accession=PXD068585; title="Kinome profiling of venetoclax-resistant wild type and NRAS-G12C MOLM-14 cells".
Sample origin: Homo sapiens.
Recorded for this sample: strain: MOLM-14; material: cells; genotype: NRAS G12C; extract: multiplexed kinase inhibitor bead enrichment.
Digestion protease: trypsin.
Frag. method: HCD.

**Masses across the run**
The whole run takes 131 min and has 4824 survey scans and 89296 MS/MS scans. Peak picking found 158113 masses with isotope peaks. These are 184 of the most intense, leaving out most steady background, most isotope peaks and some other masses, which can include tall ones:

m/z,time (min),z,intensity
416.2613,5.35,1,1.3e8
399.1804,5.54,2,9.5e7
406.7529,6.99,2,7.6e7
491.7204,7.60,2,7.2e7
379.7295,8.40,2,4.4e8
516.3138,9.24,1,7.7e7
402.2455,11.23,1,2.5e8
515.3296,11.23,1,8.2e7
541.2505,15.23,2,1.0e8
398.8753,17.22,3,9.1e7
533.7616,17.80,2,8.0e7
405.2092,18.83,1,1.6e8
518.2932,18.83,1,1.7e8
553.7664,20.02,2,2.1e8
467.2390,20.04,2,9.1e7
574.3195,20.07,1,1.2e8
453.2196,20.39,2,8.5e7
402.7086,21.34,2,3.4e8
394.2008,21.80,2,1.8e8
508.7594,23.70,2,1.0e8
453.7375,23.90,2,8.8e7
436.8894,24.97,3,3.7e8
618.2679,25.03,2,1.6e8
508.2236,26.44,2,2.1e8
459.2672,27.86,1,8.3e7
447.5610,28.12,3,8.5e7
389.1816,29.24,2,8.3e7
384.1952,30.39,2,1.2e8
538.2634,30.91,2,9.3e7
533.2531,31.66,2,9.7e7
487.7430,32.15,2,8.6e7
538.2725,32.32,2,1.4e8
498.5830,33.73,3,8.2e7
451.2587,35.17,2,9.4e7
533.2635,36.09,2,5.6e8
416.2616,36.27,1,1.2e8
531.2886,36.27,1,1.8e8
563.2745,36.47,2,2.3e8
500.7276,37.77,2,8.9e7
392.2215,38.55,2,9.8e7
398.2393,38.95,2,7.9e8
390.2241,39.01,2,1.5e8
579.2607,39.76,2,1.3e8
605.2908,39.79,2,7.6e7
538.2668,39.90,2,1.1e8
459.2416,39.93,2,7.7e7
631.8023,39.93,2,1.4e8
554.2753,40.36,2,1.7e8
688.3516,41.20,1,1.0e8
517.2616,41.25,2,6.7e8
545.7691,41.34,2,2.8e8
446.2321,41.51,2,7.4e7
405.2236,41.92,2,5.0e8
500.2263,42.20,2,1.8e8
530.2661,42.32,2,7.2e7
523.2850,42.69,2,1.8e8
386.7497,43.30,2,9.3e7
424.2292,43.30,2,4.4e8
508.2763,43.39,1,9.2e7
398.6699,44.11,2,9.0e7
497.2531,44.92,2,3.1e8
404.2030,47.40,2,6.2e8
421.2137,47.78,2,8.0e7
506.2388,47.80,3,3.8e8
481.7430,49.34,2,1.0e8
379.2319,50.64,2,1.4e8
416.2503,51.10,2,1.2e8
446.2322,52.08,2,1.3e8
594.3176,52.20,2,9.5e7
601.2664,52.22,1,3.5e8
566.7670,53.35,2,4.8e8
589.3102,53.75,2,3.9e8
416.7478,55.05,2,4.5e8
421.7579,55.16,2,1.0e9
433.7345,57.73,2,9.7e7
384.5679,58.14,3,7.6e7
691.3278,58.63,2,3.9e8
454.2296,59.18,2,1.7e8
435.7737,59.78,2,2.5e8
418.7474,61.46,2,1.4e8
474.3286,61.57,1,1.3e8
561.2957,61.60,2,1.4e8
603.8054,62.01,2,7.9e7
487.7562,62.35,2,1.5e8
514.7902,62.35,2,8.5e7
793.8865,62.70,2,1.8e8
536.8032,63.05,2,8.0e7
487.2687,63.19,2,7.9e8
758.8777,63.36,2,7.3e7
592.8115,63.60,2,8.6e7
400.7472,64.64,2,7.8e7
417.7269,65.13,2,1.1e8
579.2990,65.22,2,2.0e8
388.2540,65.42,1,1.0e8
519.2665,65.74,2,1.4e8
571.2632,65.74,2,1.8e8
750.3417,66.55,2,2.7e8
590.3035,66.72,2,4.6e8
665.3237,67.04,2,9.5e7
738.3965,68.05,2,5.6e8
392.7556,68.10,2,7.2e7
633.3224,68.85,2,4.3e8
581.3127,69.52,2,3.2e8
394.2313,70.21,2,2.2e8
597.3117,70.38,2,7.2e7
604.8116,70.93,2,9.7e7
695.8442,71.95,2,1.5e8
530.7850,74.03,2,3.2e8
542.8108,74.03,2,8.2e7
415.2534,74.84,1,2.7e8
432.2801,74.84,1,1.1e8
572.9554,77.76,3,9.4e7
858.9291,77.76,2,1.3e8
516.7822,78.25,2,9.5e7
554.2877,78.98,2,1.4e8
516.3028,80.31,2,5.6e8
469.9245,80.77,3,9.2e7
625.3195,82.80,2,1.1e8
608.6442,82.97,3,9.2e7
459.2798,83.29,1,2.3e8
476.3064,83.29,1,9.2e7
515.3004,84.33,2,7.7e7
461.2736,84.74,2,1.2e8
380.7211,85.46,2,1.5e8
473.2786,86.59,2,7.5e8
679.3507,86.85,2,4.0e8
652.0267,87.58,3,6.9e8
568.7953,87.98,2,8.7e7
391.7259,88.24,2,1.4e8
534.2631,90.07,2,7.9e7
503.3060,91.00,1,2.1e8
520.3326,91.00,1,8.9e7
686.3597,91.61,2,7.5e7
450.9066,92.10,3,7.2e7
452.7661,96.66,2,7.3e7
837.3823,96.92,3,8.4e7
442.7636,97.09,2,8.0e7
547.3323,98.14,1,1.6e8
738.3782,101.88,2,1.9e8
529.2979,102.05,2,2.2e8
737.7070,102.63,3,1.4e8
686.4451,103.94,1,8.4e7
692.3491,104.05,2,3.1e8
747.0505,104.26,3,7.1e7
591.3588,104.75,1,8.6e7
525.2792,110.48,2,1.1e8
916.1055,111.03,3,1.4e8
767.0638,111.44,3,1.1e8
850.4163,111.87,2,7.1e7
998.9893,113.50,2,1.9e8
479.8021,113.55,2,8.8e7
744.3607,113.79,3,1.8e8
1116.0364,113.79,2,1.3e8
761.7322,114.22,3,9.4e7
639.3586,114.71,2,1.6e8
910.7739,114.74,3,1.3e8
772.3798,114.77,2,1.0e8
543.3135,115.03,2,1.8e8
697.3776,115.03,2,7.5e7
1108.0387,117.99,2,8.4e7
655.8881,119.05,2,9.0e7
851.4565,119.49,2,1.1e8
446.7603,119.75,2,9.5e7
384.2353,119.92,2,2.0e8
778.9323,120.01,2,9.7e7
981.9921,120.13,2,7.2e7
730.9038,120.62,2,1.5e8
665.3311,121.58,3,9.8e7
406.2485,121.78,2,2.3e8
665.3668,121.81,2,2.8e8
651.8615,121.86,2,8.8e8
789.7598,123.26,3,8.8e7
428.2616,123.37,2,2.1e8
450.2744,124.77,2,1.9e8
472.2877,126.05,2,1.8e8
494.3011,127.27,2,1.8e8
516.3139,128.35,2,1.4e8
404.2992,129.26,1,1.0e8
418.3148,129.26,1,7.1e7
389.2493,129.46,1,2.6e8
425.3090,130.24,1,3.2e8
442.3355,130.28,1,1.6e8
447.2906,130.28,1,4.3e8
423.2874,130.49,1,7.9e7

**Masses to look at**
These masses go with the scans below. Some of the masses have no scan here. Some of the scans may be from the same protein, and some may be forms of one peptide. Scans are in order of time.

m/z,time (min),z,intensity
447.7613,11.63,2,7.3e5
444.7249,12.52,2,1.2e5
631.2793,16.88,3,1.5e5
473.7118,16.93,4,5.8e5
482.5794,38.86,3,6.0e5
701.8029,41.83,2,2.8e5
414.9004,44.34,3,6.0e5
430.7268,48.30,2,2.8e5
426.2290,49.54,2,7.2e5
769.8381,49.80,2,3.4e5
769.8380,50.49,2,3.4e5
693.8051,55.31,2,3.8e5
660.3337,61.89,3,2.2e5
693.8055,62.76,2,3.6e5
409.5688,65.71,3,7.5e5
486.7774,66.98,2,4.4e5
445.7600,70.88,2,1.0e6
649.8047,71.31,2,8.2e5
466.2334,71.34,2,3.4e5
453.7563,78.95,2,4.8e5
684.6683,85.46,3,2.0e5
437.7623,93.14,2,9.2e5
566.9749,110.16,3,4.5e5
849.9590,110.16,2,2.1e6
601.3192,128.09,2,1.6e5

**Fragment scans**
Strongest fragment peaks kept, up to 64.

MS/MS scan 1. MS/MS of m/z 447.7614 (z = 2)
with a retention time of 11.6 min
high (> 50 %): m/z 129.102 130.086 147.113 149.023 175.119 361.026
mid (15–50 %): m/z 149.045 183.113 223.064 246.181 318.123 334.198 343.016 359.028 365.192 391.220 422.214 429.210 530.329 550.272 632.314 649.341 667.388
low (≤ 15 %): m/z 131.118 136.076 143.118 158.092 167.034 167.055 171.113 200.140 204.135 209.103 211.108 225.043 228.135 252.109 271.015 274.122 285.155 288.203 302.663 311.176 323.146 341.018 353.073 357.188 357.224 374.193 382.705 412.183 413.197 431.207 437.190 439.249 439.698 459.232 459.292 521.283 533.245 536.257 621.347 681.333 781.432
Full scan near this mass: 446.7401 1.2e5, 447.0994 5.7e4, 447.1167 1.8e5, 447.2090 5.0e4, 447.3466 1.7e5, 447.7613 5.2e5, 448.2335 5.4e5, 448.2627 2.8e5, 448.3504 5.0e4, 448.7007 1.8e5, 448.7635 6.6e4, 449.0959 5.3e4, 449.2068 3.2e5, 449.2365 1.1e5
Identified fragments:
m/z 147.113: y1
m/z 246.181: y2
m/z 459.292: y4
m/z 530.329: y5
m/z 667.388: y6
m/z 334.198: y6^2
m/z 781.432: y7
m/z 391.220: y7^2
m/z 228.135: b2
m/z 365.192: b3
m/z 550.272: b5
m/z 649.341: b6
m/z 129.102: y1-18
m/z 130.086: y1-17
m/z 382.705: y7-17^2
m/z 211.108: b2-17
m/z 533.245: b5-17
m/z 632.314: b6-17
m/z 200.140: a2
m/z 621.347: a6
m/z 439.249: prec-17^2
m/z 285.155: int ANV
m/z 323.146: int NHA
m/z 422.214: int HANV
m/z 437.190: int NHAN
Peptide call: LNHANVVK
Confidence in the match: 99%

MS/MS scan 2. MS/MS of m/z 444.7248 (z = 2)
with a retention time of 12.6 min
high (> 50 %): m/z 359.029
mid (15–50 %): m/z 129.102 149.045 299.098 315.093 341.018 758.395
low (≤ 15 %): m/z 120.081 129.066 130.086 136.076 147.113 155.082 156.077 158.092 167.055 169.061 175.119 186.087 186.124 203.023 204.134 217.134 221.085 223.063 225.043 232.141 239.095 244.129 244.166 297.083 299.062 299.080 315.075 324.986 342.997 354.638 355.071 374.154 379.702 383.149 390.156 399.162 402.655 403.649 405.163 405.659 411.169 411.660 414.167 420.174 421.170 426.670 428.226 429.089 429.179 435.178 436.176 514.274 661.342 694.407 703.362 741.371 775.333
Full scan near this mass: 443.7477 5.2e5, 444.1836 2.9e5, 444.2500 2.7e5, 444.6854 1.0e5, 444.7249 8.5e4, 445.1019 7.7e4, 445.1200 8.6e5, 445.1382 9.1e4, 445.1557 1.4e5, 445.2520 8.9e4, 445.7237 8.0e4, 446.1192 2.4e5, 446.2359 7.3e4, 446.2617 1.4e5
Identified fragments:
m/z 147.113: y1
m/z 703.362: y6
m/z 186.087: b2
m/z 429.179: b4
m/z 129.102: y1-18
m/z 130.086: y1-17
m/z 169.061: b2-17
m/z 411.169: b4-18
m/z 158.092: a2
Peptide call: GQNEEALK
Confidence in the match: 85%

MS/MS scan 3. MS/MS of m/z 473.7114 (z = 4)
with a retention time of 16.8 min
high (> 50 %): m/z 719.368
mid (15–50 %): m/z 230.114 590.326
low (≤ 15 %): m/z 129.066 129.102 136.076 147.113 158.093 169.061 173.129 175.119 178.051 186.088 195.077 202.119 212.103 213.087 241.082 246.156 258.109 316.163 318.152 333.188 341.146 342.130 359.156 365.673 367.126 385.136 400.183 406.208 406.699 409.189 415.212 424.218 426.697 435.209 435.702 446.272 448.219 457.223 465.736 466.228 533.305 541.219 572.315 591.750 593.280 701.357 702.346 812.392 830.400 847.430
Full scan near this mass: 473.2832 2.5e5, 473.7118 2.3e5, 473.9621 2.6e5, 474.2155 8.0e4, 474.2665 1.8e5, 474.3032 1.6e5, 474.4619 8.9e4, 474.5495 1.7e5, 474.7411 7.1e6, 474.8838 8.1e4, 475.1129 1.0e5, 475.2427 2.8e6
Identified fragments:
m/z 147.113: y1
m/z 593.280: b5
m/z 365.673: b6^2
m/z 409.189: b7^2
m/z 591.750: b10^2
m/z 129.102: y1-18
m/z 400.183: b7-18^2
m/z 136.076: imm Y
Peptide call: HRPSDHSYSDSTEM(ox)VK
Confidence in the match: 90%

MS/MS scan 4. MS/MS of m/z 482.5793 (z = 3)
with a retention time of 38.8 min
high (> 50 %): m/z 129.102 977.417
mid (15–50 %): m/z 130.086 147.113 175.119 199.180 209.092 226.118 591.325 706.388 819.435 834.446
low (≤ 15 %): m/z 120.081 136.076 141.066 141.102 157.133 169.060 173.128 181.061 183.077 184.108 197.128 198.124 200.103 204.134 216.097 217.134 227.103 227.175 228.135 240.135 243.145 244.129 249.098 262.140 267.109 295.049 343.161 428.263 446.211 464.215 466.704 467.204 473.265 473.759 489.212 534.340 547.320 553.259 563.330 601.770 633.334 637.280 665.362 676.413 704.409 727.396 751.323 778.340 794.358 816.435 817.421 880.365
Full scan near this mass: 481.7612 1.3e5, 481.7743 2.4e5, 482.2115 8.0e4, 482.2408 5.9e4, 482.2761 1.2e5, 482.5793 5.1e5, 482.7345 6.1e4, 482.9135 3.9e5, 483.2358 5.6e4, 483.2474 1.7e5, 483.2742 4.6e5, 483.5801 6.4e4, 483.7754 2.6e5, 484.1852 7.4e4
Identified fragments:
m/z 147.113: y1
m/z 637.280: y5
m/z 751.323: y6
m/z 880.365: y7
m/z 977.417: y8
m/z 489.212: y8^2
m/z 553.259: y9^2
m/z 227.175: b2
m/z 129.102: y1-18
m/z 130.086: y1-17
m/z 601.770: y10-17^2
m/z 199.180: a2
Peptide call: LLNKPENC(cam)C(cam)GLK
Confidence in the match: 99%

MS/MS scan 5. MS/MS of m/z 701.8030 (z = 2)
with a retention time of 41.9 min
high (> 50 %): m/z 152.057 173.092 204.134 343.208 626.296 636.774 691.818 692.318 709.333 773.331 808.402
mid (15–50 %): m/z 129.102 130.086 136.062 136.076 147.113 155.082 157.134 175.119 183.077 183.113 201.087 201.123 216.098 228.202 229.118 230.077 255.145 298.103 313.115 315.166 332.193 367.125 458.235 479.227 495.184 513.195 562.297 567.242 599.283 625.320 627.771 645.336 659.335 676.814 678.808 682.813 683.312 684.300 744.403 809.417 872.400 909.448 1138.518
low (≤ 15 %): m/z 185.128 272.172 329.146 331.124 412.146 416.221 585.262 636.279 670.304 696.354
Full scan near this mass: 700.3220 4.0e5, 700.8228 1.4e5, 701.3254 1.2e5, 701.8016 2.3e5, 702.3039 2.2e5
Identified fragments:
m/z 147.113: y1
m/z 204.134: y2
m/z 332.193: y3
m/z 479.227: y4
m/z 626.296: y5
m/z 773.331: y6
m/z 872.400: y7
m/z 201.087: b2
m/z 129.102: y1-18
m/z 130.086: y1-17
m/z 315.166: y3-17
m/z 562.297: y5-64
m/z 709.333: y6-64
m/z 808.402: y7-64
m/z 909.448: y8-64
m/z 1138.518: y10-64
m/z 183.077: b2-18
m/z 298.103: b3-18
m/z 412.146: b4-18
m/z 513.195: b5-18
m/z 173.092: a2
m/z 313.115: int DNT-18
m/z 331.124: int DNT
Peptide call: EADNTVM(ox)FM(ox)QGK
Confidence in the match: 99%

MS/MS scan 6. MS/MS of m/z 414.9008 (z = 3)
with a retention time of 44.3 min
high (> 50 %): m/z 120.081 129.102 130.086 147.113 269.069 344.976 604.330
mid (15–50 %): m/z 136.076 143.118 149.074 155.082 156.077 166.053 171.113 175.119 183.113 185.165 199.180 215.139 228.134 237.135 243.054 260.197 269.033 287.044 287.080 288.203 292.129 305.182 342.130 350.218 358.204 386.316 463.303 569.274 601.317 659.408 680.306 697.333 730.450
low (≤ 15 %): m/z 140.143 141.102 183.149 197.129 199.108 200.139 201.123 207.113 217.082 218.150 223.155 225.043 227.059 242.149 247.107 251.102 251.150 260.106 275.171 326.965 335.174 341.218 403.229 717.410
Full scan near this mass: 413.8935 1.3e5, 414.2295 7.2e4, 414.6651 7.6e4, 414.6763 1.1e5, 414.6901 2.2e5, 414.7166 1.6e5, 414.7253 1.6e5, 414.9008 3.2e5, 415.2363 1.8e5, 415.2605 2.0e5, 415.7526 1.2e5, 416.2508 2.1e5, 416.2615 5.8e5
Identified fragments:
m/z 147.113: y1
m/z 218.150: y2
m/z 305.182: y3
m/z 350.218: b3
m/z 463.303: b4
m/z 129.102: y1-18
m/z 130.086: y1-17
m/z 200.139: y2-18
m/z 201.123: y2-17
m/z 185.165: a2
Peptide call: IVHILNM(ox)TSAK
Confidence in the match: 99%
Probably co-isolated: VAGLLTQK (2+, m/z 415.26): b2 171.113, b3 228.134, y2 275.171, b4 341.218, y6 659.408, y7 730.450

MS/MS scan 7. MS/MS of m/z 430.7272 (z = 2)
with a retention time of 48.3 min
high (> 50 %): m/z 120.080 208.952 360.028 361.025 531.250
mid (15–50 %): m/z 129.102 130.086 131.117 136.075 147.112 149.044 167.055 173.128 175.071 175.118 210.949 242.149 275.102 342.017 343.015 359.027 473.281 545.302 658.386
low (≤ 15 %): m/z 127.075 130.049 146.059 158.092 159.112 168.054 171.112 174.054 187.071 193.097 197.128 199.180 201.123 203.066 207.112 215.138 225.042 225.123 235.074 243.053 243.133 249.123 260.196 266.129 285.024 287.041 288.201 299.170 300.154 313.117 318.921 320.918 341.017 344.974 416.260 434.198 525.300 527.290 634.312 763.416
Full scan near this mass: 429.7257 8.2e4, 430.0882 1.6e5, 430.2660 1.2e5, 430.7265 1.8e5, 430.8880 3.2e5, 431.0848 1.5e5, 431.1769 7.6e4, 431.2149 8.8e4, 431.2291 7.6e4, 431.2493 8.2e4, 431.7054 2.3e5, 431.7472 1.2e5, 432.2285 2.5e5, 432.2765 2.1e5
Identified fragments:
m/z 175.118: y1
m/z 288.201: y2
m/z 416.260: y3
m/z 545.302: y4
m/z 658.386: y5
m/z 203.066: b2
m/z 158.092: y1-17
m/z 527.290: y4-18
m/z 175.071: a2
Peptide call: DSLEQLR
Confidence in the match: 90%

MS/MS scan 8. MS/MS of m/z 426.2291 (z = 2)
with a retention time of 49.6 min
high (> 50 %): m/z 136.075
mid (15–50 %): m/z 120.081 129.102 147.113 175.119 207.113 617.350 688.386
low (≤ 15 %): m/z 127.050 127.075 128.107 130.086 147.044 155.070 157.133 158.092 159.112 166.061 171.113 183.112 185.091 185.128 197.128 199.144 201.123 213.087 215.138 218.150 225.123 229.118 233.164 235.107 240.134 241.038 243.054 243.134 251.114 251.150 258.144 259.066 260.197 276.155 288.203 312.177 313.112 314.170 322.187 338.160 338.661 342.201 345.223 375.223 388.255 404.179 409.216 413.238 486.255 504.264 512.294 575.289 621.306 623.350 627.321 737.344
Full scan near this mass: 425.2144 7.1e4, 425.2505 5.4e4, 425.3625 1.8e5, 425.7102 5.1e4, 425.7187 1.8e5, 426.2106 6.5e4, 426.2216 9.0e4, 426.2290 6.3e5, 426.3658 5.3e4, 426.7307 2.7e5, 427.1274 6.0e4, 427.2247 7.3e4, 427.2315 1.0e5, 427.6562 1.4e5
Identified fragments:
m/z 147.113: y1
m/z 260.197: y2
m/z 375.223: y3
m/z 504.264: y4
m/z 617.350: y5
m/z 688.386: y6
m/z 235.107: b2
m/z 129.102: y1-18
m/z 130.086: y1-17
m/z 486.255: y4-18
m/z 207.113: a2
m/z 157.133: int AI-28
m/z 185.128: int AI
m/z 201.123: int DL-28
m/z 215.138: int IE-28
m/z 225.123: int IE-18
m/z 229.118: int DL
m/z 243.134: int IE
m/z 314.170: int AIE
m/z 136.075: imm Y
Peptide call: YAIEDLK
Confidence in the match: 98%

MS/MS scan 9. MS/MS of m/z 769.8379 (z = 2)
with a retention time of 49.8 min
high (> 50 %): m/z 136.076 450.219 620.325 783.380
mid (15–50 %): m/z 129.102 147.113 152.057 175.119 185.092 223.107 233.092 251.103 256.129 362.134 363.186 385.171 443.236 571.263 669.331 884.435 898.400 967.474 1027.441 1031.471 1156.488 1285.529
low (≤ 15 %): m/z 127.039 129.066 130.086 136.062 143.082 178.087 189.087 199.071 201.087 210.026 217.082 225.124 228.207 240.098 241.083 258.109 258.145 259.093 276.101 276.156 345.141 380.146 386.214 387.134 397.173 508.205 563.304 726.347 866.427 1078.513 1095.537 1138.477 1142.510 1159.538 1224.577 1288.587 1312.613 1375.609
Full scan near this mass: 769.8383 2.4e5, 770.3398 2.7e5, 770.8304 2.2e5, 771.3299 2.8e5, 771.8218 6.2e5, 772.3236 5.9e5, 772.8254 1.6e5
Identified fragments:
m/z 147.113: y1
m/z 276.156: y2
m/z 363.186: y3
m/z 450.219: y4
m/z 563.304: y5
m/z 620.325: y6
m/z 783.380: y7
m/z 884.435: y8
m/z 1031.471: y9
m/z 1159.538: y10
m/z 1288.587: y11
m/z 1375.609: y12
m/z 251.103: b2
m/z 380.146: b3
m/z 508.205: b4
m/z 129.102: y1-18
m/z 130.086: y1-17
m/z 258.145: y2-18
m/z 866.427: y8-18
m/z 967.474: y9-64
m/z 1095.537: y10-64
m/z 1142.510: y10-17
m/z 571.263: y10-18^2
m/z 1224.577: y11-64
m/z 233.092: b2-18
m/z 362.134: b3-18
m/z 223.107: a2
m/z 189.087: int SE-28
m/z 199.071: int SE-18
m/z 217.082: int SE
m/z 240.098: int EQ-18
m/z 258.109: int EQ
m/z 276.101: int QM(ox)
m/z 345.141: int SEQ
m/z 136.076: imm Y
Peptide call: YSEQM(ox)TYGISSEK
Confidence in the match: 99%

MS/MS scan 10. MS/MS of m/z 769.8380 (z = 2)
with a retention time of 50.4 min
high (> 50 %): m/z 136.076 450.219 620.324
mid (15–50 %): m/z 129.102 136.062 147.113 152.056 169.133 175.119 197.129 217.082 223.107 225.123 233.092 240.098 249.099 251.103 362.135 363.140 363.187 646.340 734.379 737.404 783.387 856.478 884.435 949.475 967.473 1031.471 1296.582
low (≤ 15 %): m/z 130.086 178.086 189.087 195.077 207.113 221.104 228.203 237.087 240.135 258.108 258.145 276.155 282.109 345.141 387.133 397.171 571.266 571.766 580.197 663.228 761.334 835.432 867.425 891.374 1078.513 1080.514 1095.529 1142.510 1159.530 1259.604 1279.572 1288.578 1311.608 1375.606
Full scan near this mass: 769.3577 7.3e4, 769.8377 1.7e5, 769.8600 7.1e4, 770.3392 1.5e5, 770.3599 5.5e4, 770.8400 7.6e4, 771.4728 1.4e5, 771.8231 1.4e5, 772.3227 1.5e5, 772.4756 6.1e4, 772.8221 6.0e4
The same precursor as scan 9. Shared peaks include scan 9's y4, y6, y7, y8, y9, y10, y11 and y12.
Identified fragments:
m/z 147.113: y1
m/z 276.155: y2
m/z 363.187: y3
m/z 450.219: y4
m/z 620.324: y6
m/z 783.387: y7
m/z 884.435: y8
m/z 1031.471: y9
m/z 1159.530: y10
m/z 1288.578: y11
m/z 1375.606: y12
m/z 251.103: b2
m/z 129.102: y1-18
m/z 130.086: y1-17
m/z 258.145: y2-18
m/z 967.473: y9-64
m/z 1095.529: y10-64
m/z 1142.510: y10-17
m/z 571.266: y10-18^2
m/z 1311.608: y12-64
m/z 233.092: b2-18
m/z 362.135: b3-18
m/z 223.107: a2
m/z 189.087: int SE-28
m/z 217.082: int SE
m/z 240.098: int EQ-18
m/z 258.108: int EQ
m/z 345.141: int SEQ
m/z 136.076: imm Y
m/z 571.766: y10-18^2 M+1
Peptide call: YSEQM(ox)TYGISSEK
Confidence in the match: 99%

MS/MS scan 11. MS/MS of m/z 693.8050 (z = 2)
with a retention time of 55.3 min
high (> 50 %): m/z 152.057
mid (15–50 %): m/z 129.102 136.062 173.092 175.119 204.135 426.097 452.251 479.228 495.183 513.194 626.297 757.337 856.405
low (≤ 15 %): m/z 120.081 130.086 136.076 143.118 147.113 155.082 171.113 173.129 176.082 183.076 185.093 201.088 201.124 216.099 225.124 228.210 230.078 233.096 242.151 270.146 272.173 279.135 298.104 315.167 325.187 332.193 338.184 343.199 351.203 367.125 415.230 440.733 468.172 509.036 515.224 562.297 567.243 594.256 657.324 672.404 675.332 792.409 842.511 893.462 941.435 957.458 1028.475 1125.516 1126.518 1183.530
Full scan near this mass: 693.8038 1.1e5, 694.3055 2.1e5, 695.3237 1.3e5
Relative to scan 5, the neutral mass is about 16.00 Da lighter. The peaks in common include that scan's b2, y1, y2, y3, y4 and y5. Shifted by that mass: that scan's y6 to 757.337, y7 to 856.405.
Identified fragments:
m/z 147.113: y1
m/z 204.135: y2
m/z 332.193: y3
m/z 479.228: y4
m/z 626.297: y5
m/z 757.337: y6
m/z 856.405: y7
m/z 957.458: y8
m/z 201.088: b2
m/z 129.102: y1-18
m/z 130.086: y1-17
m/z 315.167: y3-17
m/z 415.230: y4-64
m/z 562.297: y5-64
m/z 792.409: y7-64
m/z 893.462: y8-64
m/z 183.076: b2-18
m/z 298.104: b3-18
m/z 513.194: b5-18
m/z 173.092: a2
m/z 120.081: imm F
Peptide call: EADNTVMFM(ox)QGK
Confidence in the match: 99%

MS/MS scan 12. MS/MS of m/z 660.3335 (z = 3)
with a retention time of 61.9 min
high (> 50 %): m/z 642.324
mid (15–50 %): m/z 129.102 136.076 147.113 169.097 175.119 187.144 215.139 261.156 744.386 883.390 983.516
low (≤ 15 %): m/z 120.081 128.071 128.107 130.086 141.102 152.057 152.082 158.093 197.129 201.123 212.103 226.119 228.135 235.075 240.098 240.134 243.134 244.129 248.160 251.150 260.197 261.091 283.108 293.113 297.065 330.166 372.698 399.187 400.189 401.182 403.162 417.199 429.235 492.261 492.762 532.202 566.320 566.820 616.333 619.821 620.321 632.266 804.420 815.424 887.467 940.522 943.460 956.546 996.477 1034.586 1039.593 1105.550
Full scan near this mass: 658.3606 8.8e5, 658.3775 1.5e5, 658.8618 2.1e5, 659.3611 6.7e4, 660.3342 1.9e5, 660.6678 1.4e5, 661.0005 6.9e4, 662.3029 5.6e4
Identified fragments:
m/z 147.113: y1
m/z 744.386: y7
m/z 372.698: y7^2
m/z 815.424: y8
m/z 983.516: y10
m/z 492.261: y10^2
m/z 883.390: b8
m/z 996.477: b9
m/z 129.102: y1-18
m/z 130.086: y1-17
m/z 244.129: y2-18
m/z 226.119: int APG
m/z 240.134: int PAA
m/z 492.762: y10^2 M+1
Peptide call: QRPADAEDLPAAPGQSIDK
Confidence in the match: 90%

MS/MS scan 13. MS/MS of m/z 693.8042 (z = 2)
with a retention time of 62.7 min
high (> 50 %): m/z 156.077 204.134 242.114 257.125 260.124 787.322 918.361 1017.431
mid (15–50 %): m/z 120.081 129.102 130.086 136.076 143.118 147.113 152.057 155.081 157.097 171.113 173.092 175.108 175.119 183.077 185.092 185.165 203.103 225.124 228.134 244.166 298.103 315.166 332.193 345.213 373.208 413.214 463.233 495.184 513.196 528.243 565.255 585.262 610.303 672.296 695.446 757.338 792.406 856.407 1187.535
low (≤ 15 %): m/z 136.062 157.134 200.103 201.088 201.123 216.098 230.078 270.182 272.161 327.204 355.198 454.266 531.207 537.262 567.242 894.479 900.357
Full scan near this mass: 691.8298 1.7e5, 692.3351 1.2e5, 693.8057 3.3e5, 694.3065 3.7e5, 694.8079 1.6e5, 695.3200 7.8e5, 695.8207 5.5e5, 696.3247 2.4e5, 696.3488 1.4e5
Same precursor as scan 11, but 7 min later. A modification may sit on another residue here, which would move the fragments between the two sites. Recurring here: scan 11's b2, y1, y2, y3, y6 and y7.
Identified fragments:
m/z 147.113: y1
m/z 204.134: y2
m/z 332.193: y3
m/z 463.233: y4
m/z 610.303: y5
m/z 757.338: y6
m/z 856.407: y7
m/z 201.088: b2
m/z 531.207: b5
m/z 129.102: y1-18
m/z 130.086: y1-17
m/z 315.166: y3-17
m/z 792.406: y7-64
m/z 183.077: b2-18
m/z 298.103: b3-18
m/z 513.196: b5-18
m/z 173.092: a2
m/z 120.081: imm F
Peptide call: EADNTVM(ox)FMQGK
Confidence in the match: 99%

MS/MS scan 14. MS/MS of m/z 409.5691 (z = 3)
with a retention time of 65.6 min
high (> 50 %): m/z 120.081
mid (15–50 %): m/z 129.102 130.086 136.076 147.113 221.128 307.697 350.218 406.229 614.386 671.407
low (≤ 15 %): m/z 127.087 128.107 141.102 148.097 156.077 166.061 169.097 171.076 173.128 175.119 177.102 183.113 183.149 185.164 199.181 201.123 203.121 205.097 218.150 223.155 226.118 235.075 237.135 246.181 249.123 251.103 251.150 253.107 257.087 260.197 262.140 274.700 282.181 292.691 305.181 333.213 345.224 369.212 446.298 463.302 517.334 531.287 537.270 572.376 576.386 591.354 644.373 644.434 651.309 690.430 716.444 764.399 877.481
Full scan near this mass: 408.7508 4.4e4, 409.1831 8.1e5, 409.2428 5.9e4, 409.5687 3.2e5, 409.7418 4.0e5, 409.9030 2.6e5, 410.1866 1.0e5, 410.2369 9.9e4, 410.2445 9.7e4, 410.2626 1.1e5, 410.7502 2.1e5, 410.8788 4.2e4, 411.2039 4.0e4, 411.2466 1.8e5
Against scan 6, the neutral mass is about 16.00 Da lighter. The peaks in common include scan 6's b3, b4, y1, y2 and y3.
Identified fragments:
m/z 147.113: y1
m/z 218.150: y2
m/z 305.181: y3
m/z 406.229: y4
m/z 537.270: y5
m/z 651.309: y6
m/z 764.399: y7
m/z 877.481: y8
m/z 350.218: b3
m/z 463.302: b4
m/z 576.386: b5
m/z 690.430: b6
m/z 129.102: y1-18
m/z 130.086: y1-17
m/z 201.123: y2-17
m/z 185.164: a2
Peptide call: IVHILNMTSAK
Confidence in the match: 99%

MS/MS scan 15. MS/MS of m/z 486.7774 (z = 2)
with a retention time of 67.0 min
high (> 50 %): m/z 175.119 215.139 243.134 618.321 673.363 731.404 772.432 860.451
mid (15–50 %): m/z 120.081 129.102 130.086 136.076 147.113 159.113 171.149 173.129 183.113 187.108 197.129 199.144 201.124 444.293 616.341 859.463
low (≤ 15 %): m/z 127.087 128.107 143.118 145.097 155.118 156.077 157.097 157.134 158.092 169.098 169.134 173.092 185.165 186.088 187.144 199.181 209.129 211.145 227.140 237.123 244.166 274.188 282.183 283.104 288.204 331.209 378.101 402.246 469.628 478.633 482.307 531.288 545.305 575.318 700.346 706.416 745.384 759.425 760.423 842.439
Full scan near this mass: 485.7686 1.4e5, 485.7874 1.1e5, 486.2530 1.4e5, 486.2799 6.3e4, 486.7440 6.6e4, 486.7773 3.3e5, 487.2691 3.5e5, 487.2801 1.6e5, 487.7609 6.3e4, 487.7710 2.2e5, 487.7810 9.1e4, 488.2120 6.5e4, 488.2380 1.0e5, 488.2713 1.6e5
Identified fragments:
m/z 175.119: y1
m/z 274.188: y2
m/z 331.209: y3
m/z 444.293: y4
m/z 616.341: y6
m/z 673.363: y7
m/z 772.432: y8
m/z 859.463: y9
m/z 201.124: b2
m/z 158.092: y1-17
m/z 842.439: y9-17
m/z 183.113: b2-18
m/z 282.183: b3-18
m/z 173.129: a2
Peptide call: LSVGGDIGVR
Confidence in the match: 99%

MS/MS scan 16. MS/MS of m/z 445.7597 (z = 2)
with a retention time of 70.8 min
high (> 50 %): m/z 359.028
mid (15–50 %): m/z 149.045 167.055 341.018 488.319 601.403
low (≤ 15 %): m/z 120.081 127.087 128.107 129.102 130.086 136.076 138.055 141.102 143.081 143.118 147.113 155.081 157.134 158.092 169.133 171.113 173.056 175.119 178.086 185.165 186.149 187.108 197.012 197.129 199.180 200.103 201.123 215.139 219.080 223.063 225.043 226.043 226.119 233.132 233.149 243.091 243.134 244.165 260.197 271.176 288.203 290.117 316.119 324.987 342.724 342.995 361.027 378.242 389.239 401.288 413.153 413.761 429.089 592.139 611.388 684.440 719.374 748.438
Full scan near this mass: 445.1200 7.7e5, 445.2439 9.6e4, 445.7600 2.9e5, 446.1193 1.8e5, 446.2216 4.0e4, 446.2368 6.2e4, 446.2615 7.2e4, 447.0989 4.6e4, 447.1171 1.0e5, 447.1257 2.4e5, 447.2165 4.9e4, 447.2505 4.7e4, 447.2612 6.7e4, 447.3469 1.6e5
Identified fragments:
m/z 175.119: y1
m/z 288.203: y2
m/z 401.288: y3
m/z 488.319: y4
m/z 601.403: y5
m/z 748.438: y6
m/z 143.081: b2
m/z 290.117: b3
m/z 158.092: y1-17
m/z 271.176: y2-17
m/z 684.440: y6-64
m/z 226.119: b3-64
m/z 413.761: prec-64^2
Peptide call: AAM(ox)LSLLR
Confidence in the match: 99%

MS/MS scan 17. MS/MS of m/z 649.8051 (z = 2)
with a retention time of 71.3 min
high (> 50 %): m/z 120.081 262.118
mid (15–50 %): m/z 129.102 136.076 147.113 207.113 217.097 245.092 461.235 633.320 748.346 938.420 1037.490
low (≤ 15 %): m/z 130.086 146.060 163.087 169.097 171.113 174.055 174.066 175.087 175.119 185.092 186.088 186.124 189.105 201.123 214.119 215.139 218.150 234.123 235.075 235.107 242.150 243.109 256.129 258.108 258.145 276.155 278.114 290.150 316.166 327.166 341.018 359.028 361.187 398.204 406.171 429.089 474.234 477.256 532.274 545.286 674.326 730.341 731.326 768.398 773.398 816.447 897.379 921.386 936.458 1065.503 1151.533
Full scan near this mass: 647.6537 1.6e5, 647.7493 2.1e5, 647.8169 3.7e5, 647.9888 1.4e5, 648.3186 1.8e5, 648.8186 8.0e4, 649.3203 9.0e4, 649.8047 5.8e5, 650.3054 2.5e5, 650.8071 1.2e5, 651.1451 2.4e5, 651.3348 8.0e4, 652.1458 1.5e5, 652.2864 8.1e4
Identified fragments:
m/z 147.113: y1
m/z 276.155: y2
m/z 461.235: y4
m/z 532.274: y5
m/z 633.320: y6
m/z 748.346: y7
m/z 938.420: y8
m/z 1037.490: y9
m/z 1151.533: y10
m/z 262.118: b2
m/z 361.187: b3
m/z 129.102: y1-18
m/z 130.086: y1-17
m/z 258.145: y2-18
m/z 730.341: y7-18
m/z 731.326: y7-17
m/z 921.386: y8-17
m/z 245.092: b2-17
m/z 234.123: a2
m/z 186.088: int GQ
m/z 186.124: int NV-28
m/z 214.119: int NV
m/z 258.108: int QE
m/z 290.150: int VW(kyn)
m/z 120.081: imm F
Peptide call: FNVW(kyn)DTAGQEK
Confidence in the match: 90%

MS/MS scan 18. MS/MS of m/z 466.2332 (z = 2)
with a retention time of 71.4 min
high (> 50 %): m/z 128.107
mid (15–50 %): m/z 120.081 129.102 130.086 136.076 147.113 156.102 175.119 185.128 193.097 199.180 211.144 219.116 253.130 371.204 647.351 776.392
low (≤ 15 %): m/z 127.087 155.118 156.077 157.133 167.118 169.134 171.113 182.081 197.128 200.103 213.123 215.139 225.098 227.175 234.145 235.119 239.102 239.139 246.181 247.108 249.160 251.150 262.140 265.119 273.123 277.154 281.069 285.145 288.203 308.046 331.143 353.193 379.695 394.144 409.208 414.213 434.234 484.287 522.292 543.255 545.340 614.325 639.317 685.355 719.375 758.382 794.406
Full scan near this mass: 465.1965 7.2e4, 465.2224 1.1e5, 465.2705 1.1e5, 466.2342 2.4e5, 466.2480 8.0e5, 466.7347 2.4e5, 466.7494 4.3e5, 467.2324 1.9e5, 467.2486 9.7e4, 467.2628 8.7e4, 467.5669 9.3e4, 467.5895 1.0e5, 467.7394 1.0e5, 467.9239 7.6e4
Identified fragments:
m/z 147.113: y1
m/z 262.140: y2
m/z 409.208: y3
m/z 522.292: y4
m/z 685.355: y5
m/z 247.108: b2
m/z 129.102: y1-18
m/z 130.086: y1-17
m/z 219.116: a2
m/z 434.234: prec-64^2
m/z 120.081: imm F
m/z 136.076: imm Y
Peptide call: M(ox)VYLFDK
Confidence in the match: 85%

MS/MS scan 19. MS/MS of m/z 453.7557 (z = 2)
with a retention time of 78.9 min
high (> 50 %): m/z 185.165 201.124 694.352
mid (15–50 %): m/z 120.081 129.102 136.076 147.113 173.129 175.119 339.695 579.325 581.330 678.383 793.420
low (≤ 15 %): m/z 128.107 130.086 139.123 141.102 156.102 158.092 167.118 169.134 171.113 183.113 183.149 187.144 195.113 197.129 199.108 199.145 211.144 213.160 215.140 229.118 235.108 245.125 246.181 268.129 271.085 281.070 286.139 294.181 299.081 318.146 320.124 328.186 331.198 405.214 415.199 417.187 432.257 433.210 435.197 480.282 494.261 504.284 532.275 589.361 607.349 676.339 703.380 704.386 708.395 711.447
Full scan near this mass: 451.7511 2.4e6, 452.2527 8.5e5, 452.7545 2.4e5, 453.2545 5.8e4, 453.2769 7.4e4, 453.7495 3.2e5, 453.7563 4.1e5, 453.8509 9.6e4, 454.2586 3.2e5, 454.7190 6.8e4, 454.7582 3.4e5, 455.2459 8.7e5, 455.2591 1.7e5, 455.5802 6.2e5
Identified fragments:
m/z 175.119: y1
m/z 432.257: y4
m/z 579.325: y5
m/z 694.352: y6
m/z 793.420: y7
m/z 213.160: b2
m/z 328.186: b3
m/z 532.275: b5
m/z 158.092: y1-17
m/z 245.125: y2-17
m/z 676.339: y6-18
m/z 185.165: a2
m/z 504.284: a5
m/z 320.124: int DFG
m/z 405.214: int FGLS
m/z 433.210: int DFGL
m/z 120.081: imm F
Peptide call: IVDFGLSR
Confidence in the match: 99%

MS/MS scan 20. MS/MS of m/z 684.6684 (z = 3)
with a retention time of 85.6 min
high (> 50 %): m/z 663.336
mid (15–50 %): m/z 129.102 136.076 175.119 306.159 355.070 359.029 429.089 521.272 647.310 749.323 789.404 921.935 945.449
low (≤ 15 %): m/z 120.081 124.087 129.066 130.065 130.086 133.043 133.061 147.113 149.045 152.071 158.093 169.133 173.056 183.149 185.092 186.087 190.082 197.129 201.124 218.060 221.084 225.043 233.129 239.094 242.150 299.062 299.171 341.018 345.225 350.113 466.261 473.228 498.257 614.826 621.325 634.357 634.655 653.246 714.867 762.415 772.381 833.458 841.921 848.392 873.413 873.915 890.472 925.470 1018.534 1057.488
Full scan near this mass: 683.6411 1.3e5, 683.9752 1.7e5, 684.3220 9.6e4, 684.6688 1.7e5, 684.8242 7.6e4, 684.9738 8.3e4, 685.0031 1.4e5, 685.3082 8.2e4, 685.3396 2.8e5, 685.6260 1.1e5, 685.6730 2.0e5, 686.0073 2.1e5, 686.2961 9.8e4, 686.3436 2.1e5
Identified fragments:
m/z 175.119: y1
m/z 306.159: y2
m/z 1057.488: y10
m/z 789.404: y15^2
m/z 498.257: b8^2
m/z 873.915: b16^2
m/z 158.093: y1-17
m/z 663.336: prec-64^3
Peptide call: (ac)-M(ox)ERPPGLRPGAGGPWEMR
Confidence in the match: 60%

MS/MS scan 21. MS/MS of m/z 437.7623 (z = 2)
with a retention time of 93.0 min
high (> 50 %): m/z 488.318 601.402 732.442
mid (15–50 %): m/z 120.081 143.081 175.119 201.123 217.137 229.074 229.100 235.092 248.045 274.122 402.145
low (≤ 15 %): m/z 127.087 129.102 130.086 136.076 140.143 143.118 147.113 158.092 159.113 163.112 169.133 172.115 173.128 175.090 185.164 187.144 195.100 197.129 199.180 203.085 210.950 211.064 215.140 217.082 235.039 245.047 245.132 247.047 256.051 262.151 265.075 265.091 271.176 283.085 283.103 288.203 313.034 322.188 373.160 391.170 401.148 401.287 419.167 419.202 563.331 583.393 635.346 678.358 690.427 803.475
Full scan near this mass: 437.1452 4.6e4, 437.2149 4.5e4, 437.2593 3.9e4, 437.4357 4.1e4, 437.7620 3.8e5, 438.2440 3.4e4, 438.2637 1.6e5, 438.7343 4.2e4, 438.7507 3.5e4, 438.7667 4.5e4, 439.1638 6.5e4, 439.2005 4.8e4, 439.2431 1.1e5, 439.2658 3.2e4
Compared with scan 16, the neutral mass is about 15.99 Da lighter. Shared peaks include that scan's b2, y1, y2, y3, y4 and y5. Shifted by that mass: scan 16's b3 to 274.122, y6 to 732.442.
Identified fragments:
m/z 175.119: y1
m/z 288.203: y2
m/z 401.287: y3
m/z 488.318: y4
m/z 601.402: y5
m/z 732.442: y6
m/z 803.475: y7
m/z 143.081: b2
m/z 274.122: b3
m/z 158.092: y1-17
m/z 271.176: y2-17
m/z 583.393: y5-18
m/z 173.128: int LS-28
m/z 175.090: int AM-28
m/z 201.123: int LS
m/z 203.085: int AM
m/z 217.137: int ML-28
m/z 245.132: int ML
Peptide call: AAMLSLLR
Confidence in the match: 99%

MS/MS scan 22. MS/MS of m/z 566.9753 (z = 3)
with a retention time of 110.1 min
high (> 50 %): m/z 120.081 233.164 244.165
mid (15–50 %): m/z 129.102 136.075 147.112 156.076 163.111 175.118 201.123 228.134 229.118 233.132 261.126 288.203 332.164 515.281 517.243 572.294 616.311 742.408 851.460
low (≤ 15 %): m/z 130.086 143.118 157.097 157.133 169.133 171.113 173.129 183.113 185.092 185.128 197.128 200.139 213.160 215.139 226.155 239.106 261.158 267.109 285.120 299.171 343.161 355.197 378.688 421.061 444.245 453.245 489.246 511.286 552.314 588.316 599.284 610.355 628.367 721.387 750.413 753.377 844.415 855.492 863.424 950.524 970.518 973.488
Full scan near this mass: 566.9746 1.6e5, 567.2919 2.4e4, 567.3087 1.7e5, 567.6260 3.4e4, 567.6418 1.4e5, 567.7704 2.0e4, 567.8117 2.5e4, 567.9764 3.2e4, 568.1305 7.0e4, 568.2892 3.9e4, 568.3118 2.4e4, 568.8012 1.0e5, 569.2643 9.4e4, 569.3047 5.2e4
Identified fragments:
m/z 147.112: y1
m/z 244.165: y2
m/z 444.245: y4
m/z 515.281: y5
m/z 628.367: y6
m/z 742.408: y7
m/z 855.492: y8
m/z 970.518: y9
m/z 261.126: b2
m/z 332.164: b3
m/z 517.243: b5
m/z 616.311: b6
m/z 844.415: b8
m/z 129.102: y1-18
m/z 130.086: y1-17
m/z 226.155: y2-18
m/z 355.197: y3-18
m/z 610.355: y6-18
m/z 197.128: b2-64
m/z 453.245: b5-64
m/z 552.314: b6-64
m/z 599.284: b6-17
m/z 233.132: a2
m/z 489.246: a5
m/z 588.316: a6
m/z 299.171: int NLA
m/z 343.161: int DIN
Peptide call: M(ox)IAGQVLDINLAAEPK
Confidence in the match: 99%

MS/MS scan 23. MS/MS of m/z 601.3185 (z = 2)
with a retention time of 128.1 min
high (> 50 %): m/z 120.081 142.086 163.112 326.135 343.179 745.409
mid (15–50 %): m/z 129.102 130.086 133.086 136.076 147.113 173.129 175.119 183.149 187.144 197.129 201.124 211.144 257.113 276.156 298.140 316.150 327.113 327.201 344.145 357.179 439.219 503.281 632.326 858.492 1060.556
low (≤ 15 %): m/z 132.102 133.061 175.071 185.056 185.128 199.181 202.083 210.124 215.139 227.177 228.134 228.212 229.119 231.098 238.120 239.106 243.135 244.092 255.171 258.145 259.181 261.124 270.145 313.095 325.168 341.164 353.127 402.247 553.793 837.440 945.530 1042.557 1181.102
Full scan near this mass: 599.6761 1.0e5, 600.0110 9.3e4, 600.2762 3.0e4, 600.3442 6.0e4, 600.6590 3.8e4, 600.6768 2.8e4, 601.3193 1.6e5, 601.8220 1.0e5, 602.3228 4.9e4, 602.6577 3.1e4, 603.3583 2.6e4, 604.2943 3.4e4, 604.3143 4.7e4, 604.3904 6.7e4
Identified fragments:
m/z 147.113: y1
m/z 276.156: y2
m/z 503.281: y4
m/z 632.326: y5
m/z 745.409: y6
m/z 858.492: y7
m/z 945.530: y8
m/z 1060.556: y9
m/z 142.086: b1
m/z 257.113: b2
m/z 344.145: b3
m/z 129.102: y1-18
m/z 130.086: y1-17
m/z 258.145: y2-18
m/z 239.106: b2-18
m/z 326.135: b3-18
m/z 439.219: b4-18
m/z 229.119: a2
m/z 316.150: a3
m/z 357.179: int LEN
Peptide call: (ac)-VDSLLENLEK
Confidence in the match: 90%

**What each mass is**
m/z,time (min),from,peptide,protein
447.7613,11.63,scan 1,LNHANVVK,CHUK (or a close relative)
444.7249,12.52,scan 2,GQNEEALK,IFIT1
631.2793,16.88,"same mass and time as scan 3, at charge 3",HRPSDHSYSDSTEM(ox)VK,CHUK
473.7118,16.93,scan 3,HRPSDHSYSDSTEM(ox)VK,CHUK
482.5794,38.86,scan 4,LLNKPENC(cam)C(cam)GLK,CHUK
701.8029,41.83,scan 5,EADNTVM(ox)FM(ox)QGK,CHUK
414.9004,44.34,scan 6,IVHILNM(ox)TSAK,CHUK
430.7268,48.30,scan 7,DSLEQLR,IFIT1
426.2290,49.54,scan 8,YAIEDLK,SYNE1
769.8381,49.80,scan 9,YSEQM(ox)TYGISSEK,CHUK
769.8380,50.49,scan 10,YSEQM(ox)TYGISSEK,CHUK
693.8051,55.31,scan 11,EADNTVMFM(ox)QGK,CHUK
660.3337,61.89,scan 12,QRPADAEDLPAAPGQSIDK,METTL13
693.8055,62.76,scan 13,EADNTVM(ox)FMQGK,CHUK
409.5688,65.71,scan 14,IVHILNMTSAK,CHUK
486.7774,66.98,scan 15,LSVGGDIGVR,METTL13
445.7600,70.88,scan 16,AAM(ox)LSLLR,CHUK
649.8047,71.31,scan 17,FNVW(kyn)DTAGQEK,RAN
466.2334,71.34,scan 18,M(ox)VYLFDK,CHUK
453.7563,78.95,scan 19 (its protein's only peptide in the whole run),IVDFGLSR,STK17A (rests on one peptide)
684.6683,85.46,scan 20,(ac)-M(ox)ERPPGLRPGAGGPWEMR (uncertain),"CHUK, if the peptide is right"
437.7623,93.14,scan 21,AAMLSLLR,CHUK
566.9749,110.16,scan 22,M(ox)IAGQVLDINLAAEPK,HNRNPC
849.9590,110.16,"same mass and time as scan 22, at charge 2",M(ox)IAGQVLDINLAAEPK,HNRNPC
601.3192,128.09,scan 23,(ac)-VDSLLENLEK,HNRNPC (or a close relative)

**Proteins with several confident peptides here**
- Scans 1, 3, 4, 5, 6, 9, 10, 11, 13, 14, 16, 18 and 21: 8 peptides of Inhibitor of nuclear factor kappa-B kinase subunit alpha (CHUK, O15111). These scans cover residues 68-75, 106-117, 312-322, 383-389, 450-457, 494-506, 573-588 and 634-645 of its 745 residues. 1 of the peptides could also come from a close relative. Scan 20 may belong here too.
- Scans 2 and 7: 2 peptides of Antiviral innate immune response effector IFIT1 (IFIT1, P09914). These scans cover residues 12-18 and 66-73 of its 478 residues.
- Scans 12 and 15: 2 peptides of eEF1A lysine and N-terminal methyltransferase (METTL13, Q8N6R0). These scans cover residues 375-384 and 448-466 of its 699 residues.
- Scans 22 and 23: 2 peptides of Heterogeneous nuclear ribonucleoproteins C1/C2 (HNRNPC, P07910). These scans cover residues 74-89 and 207-216 of its 306 residues. 1 of the peptides could also come from a close relative.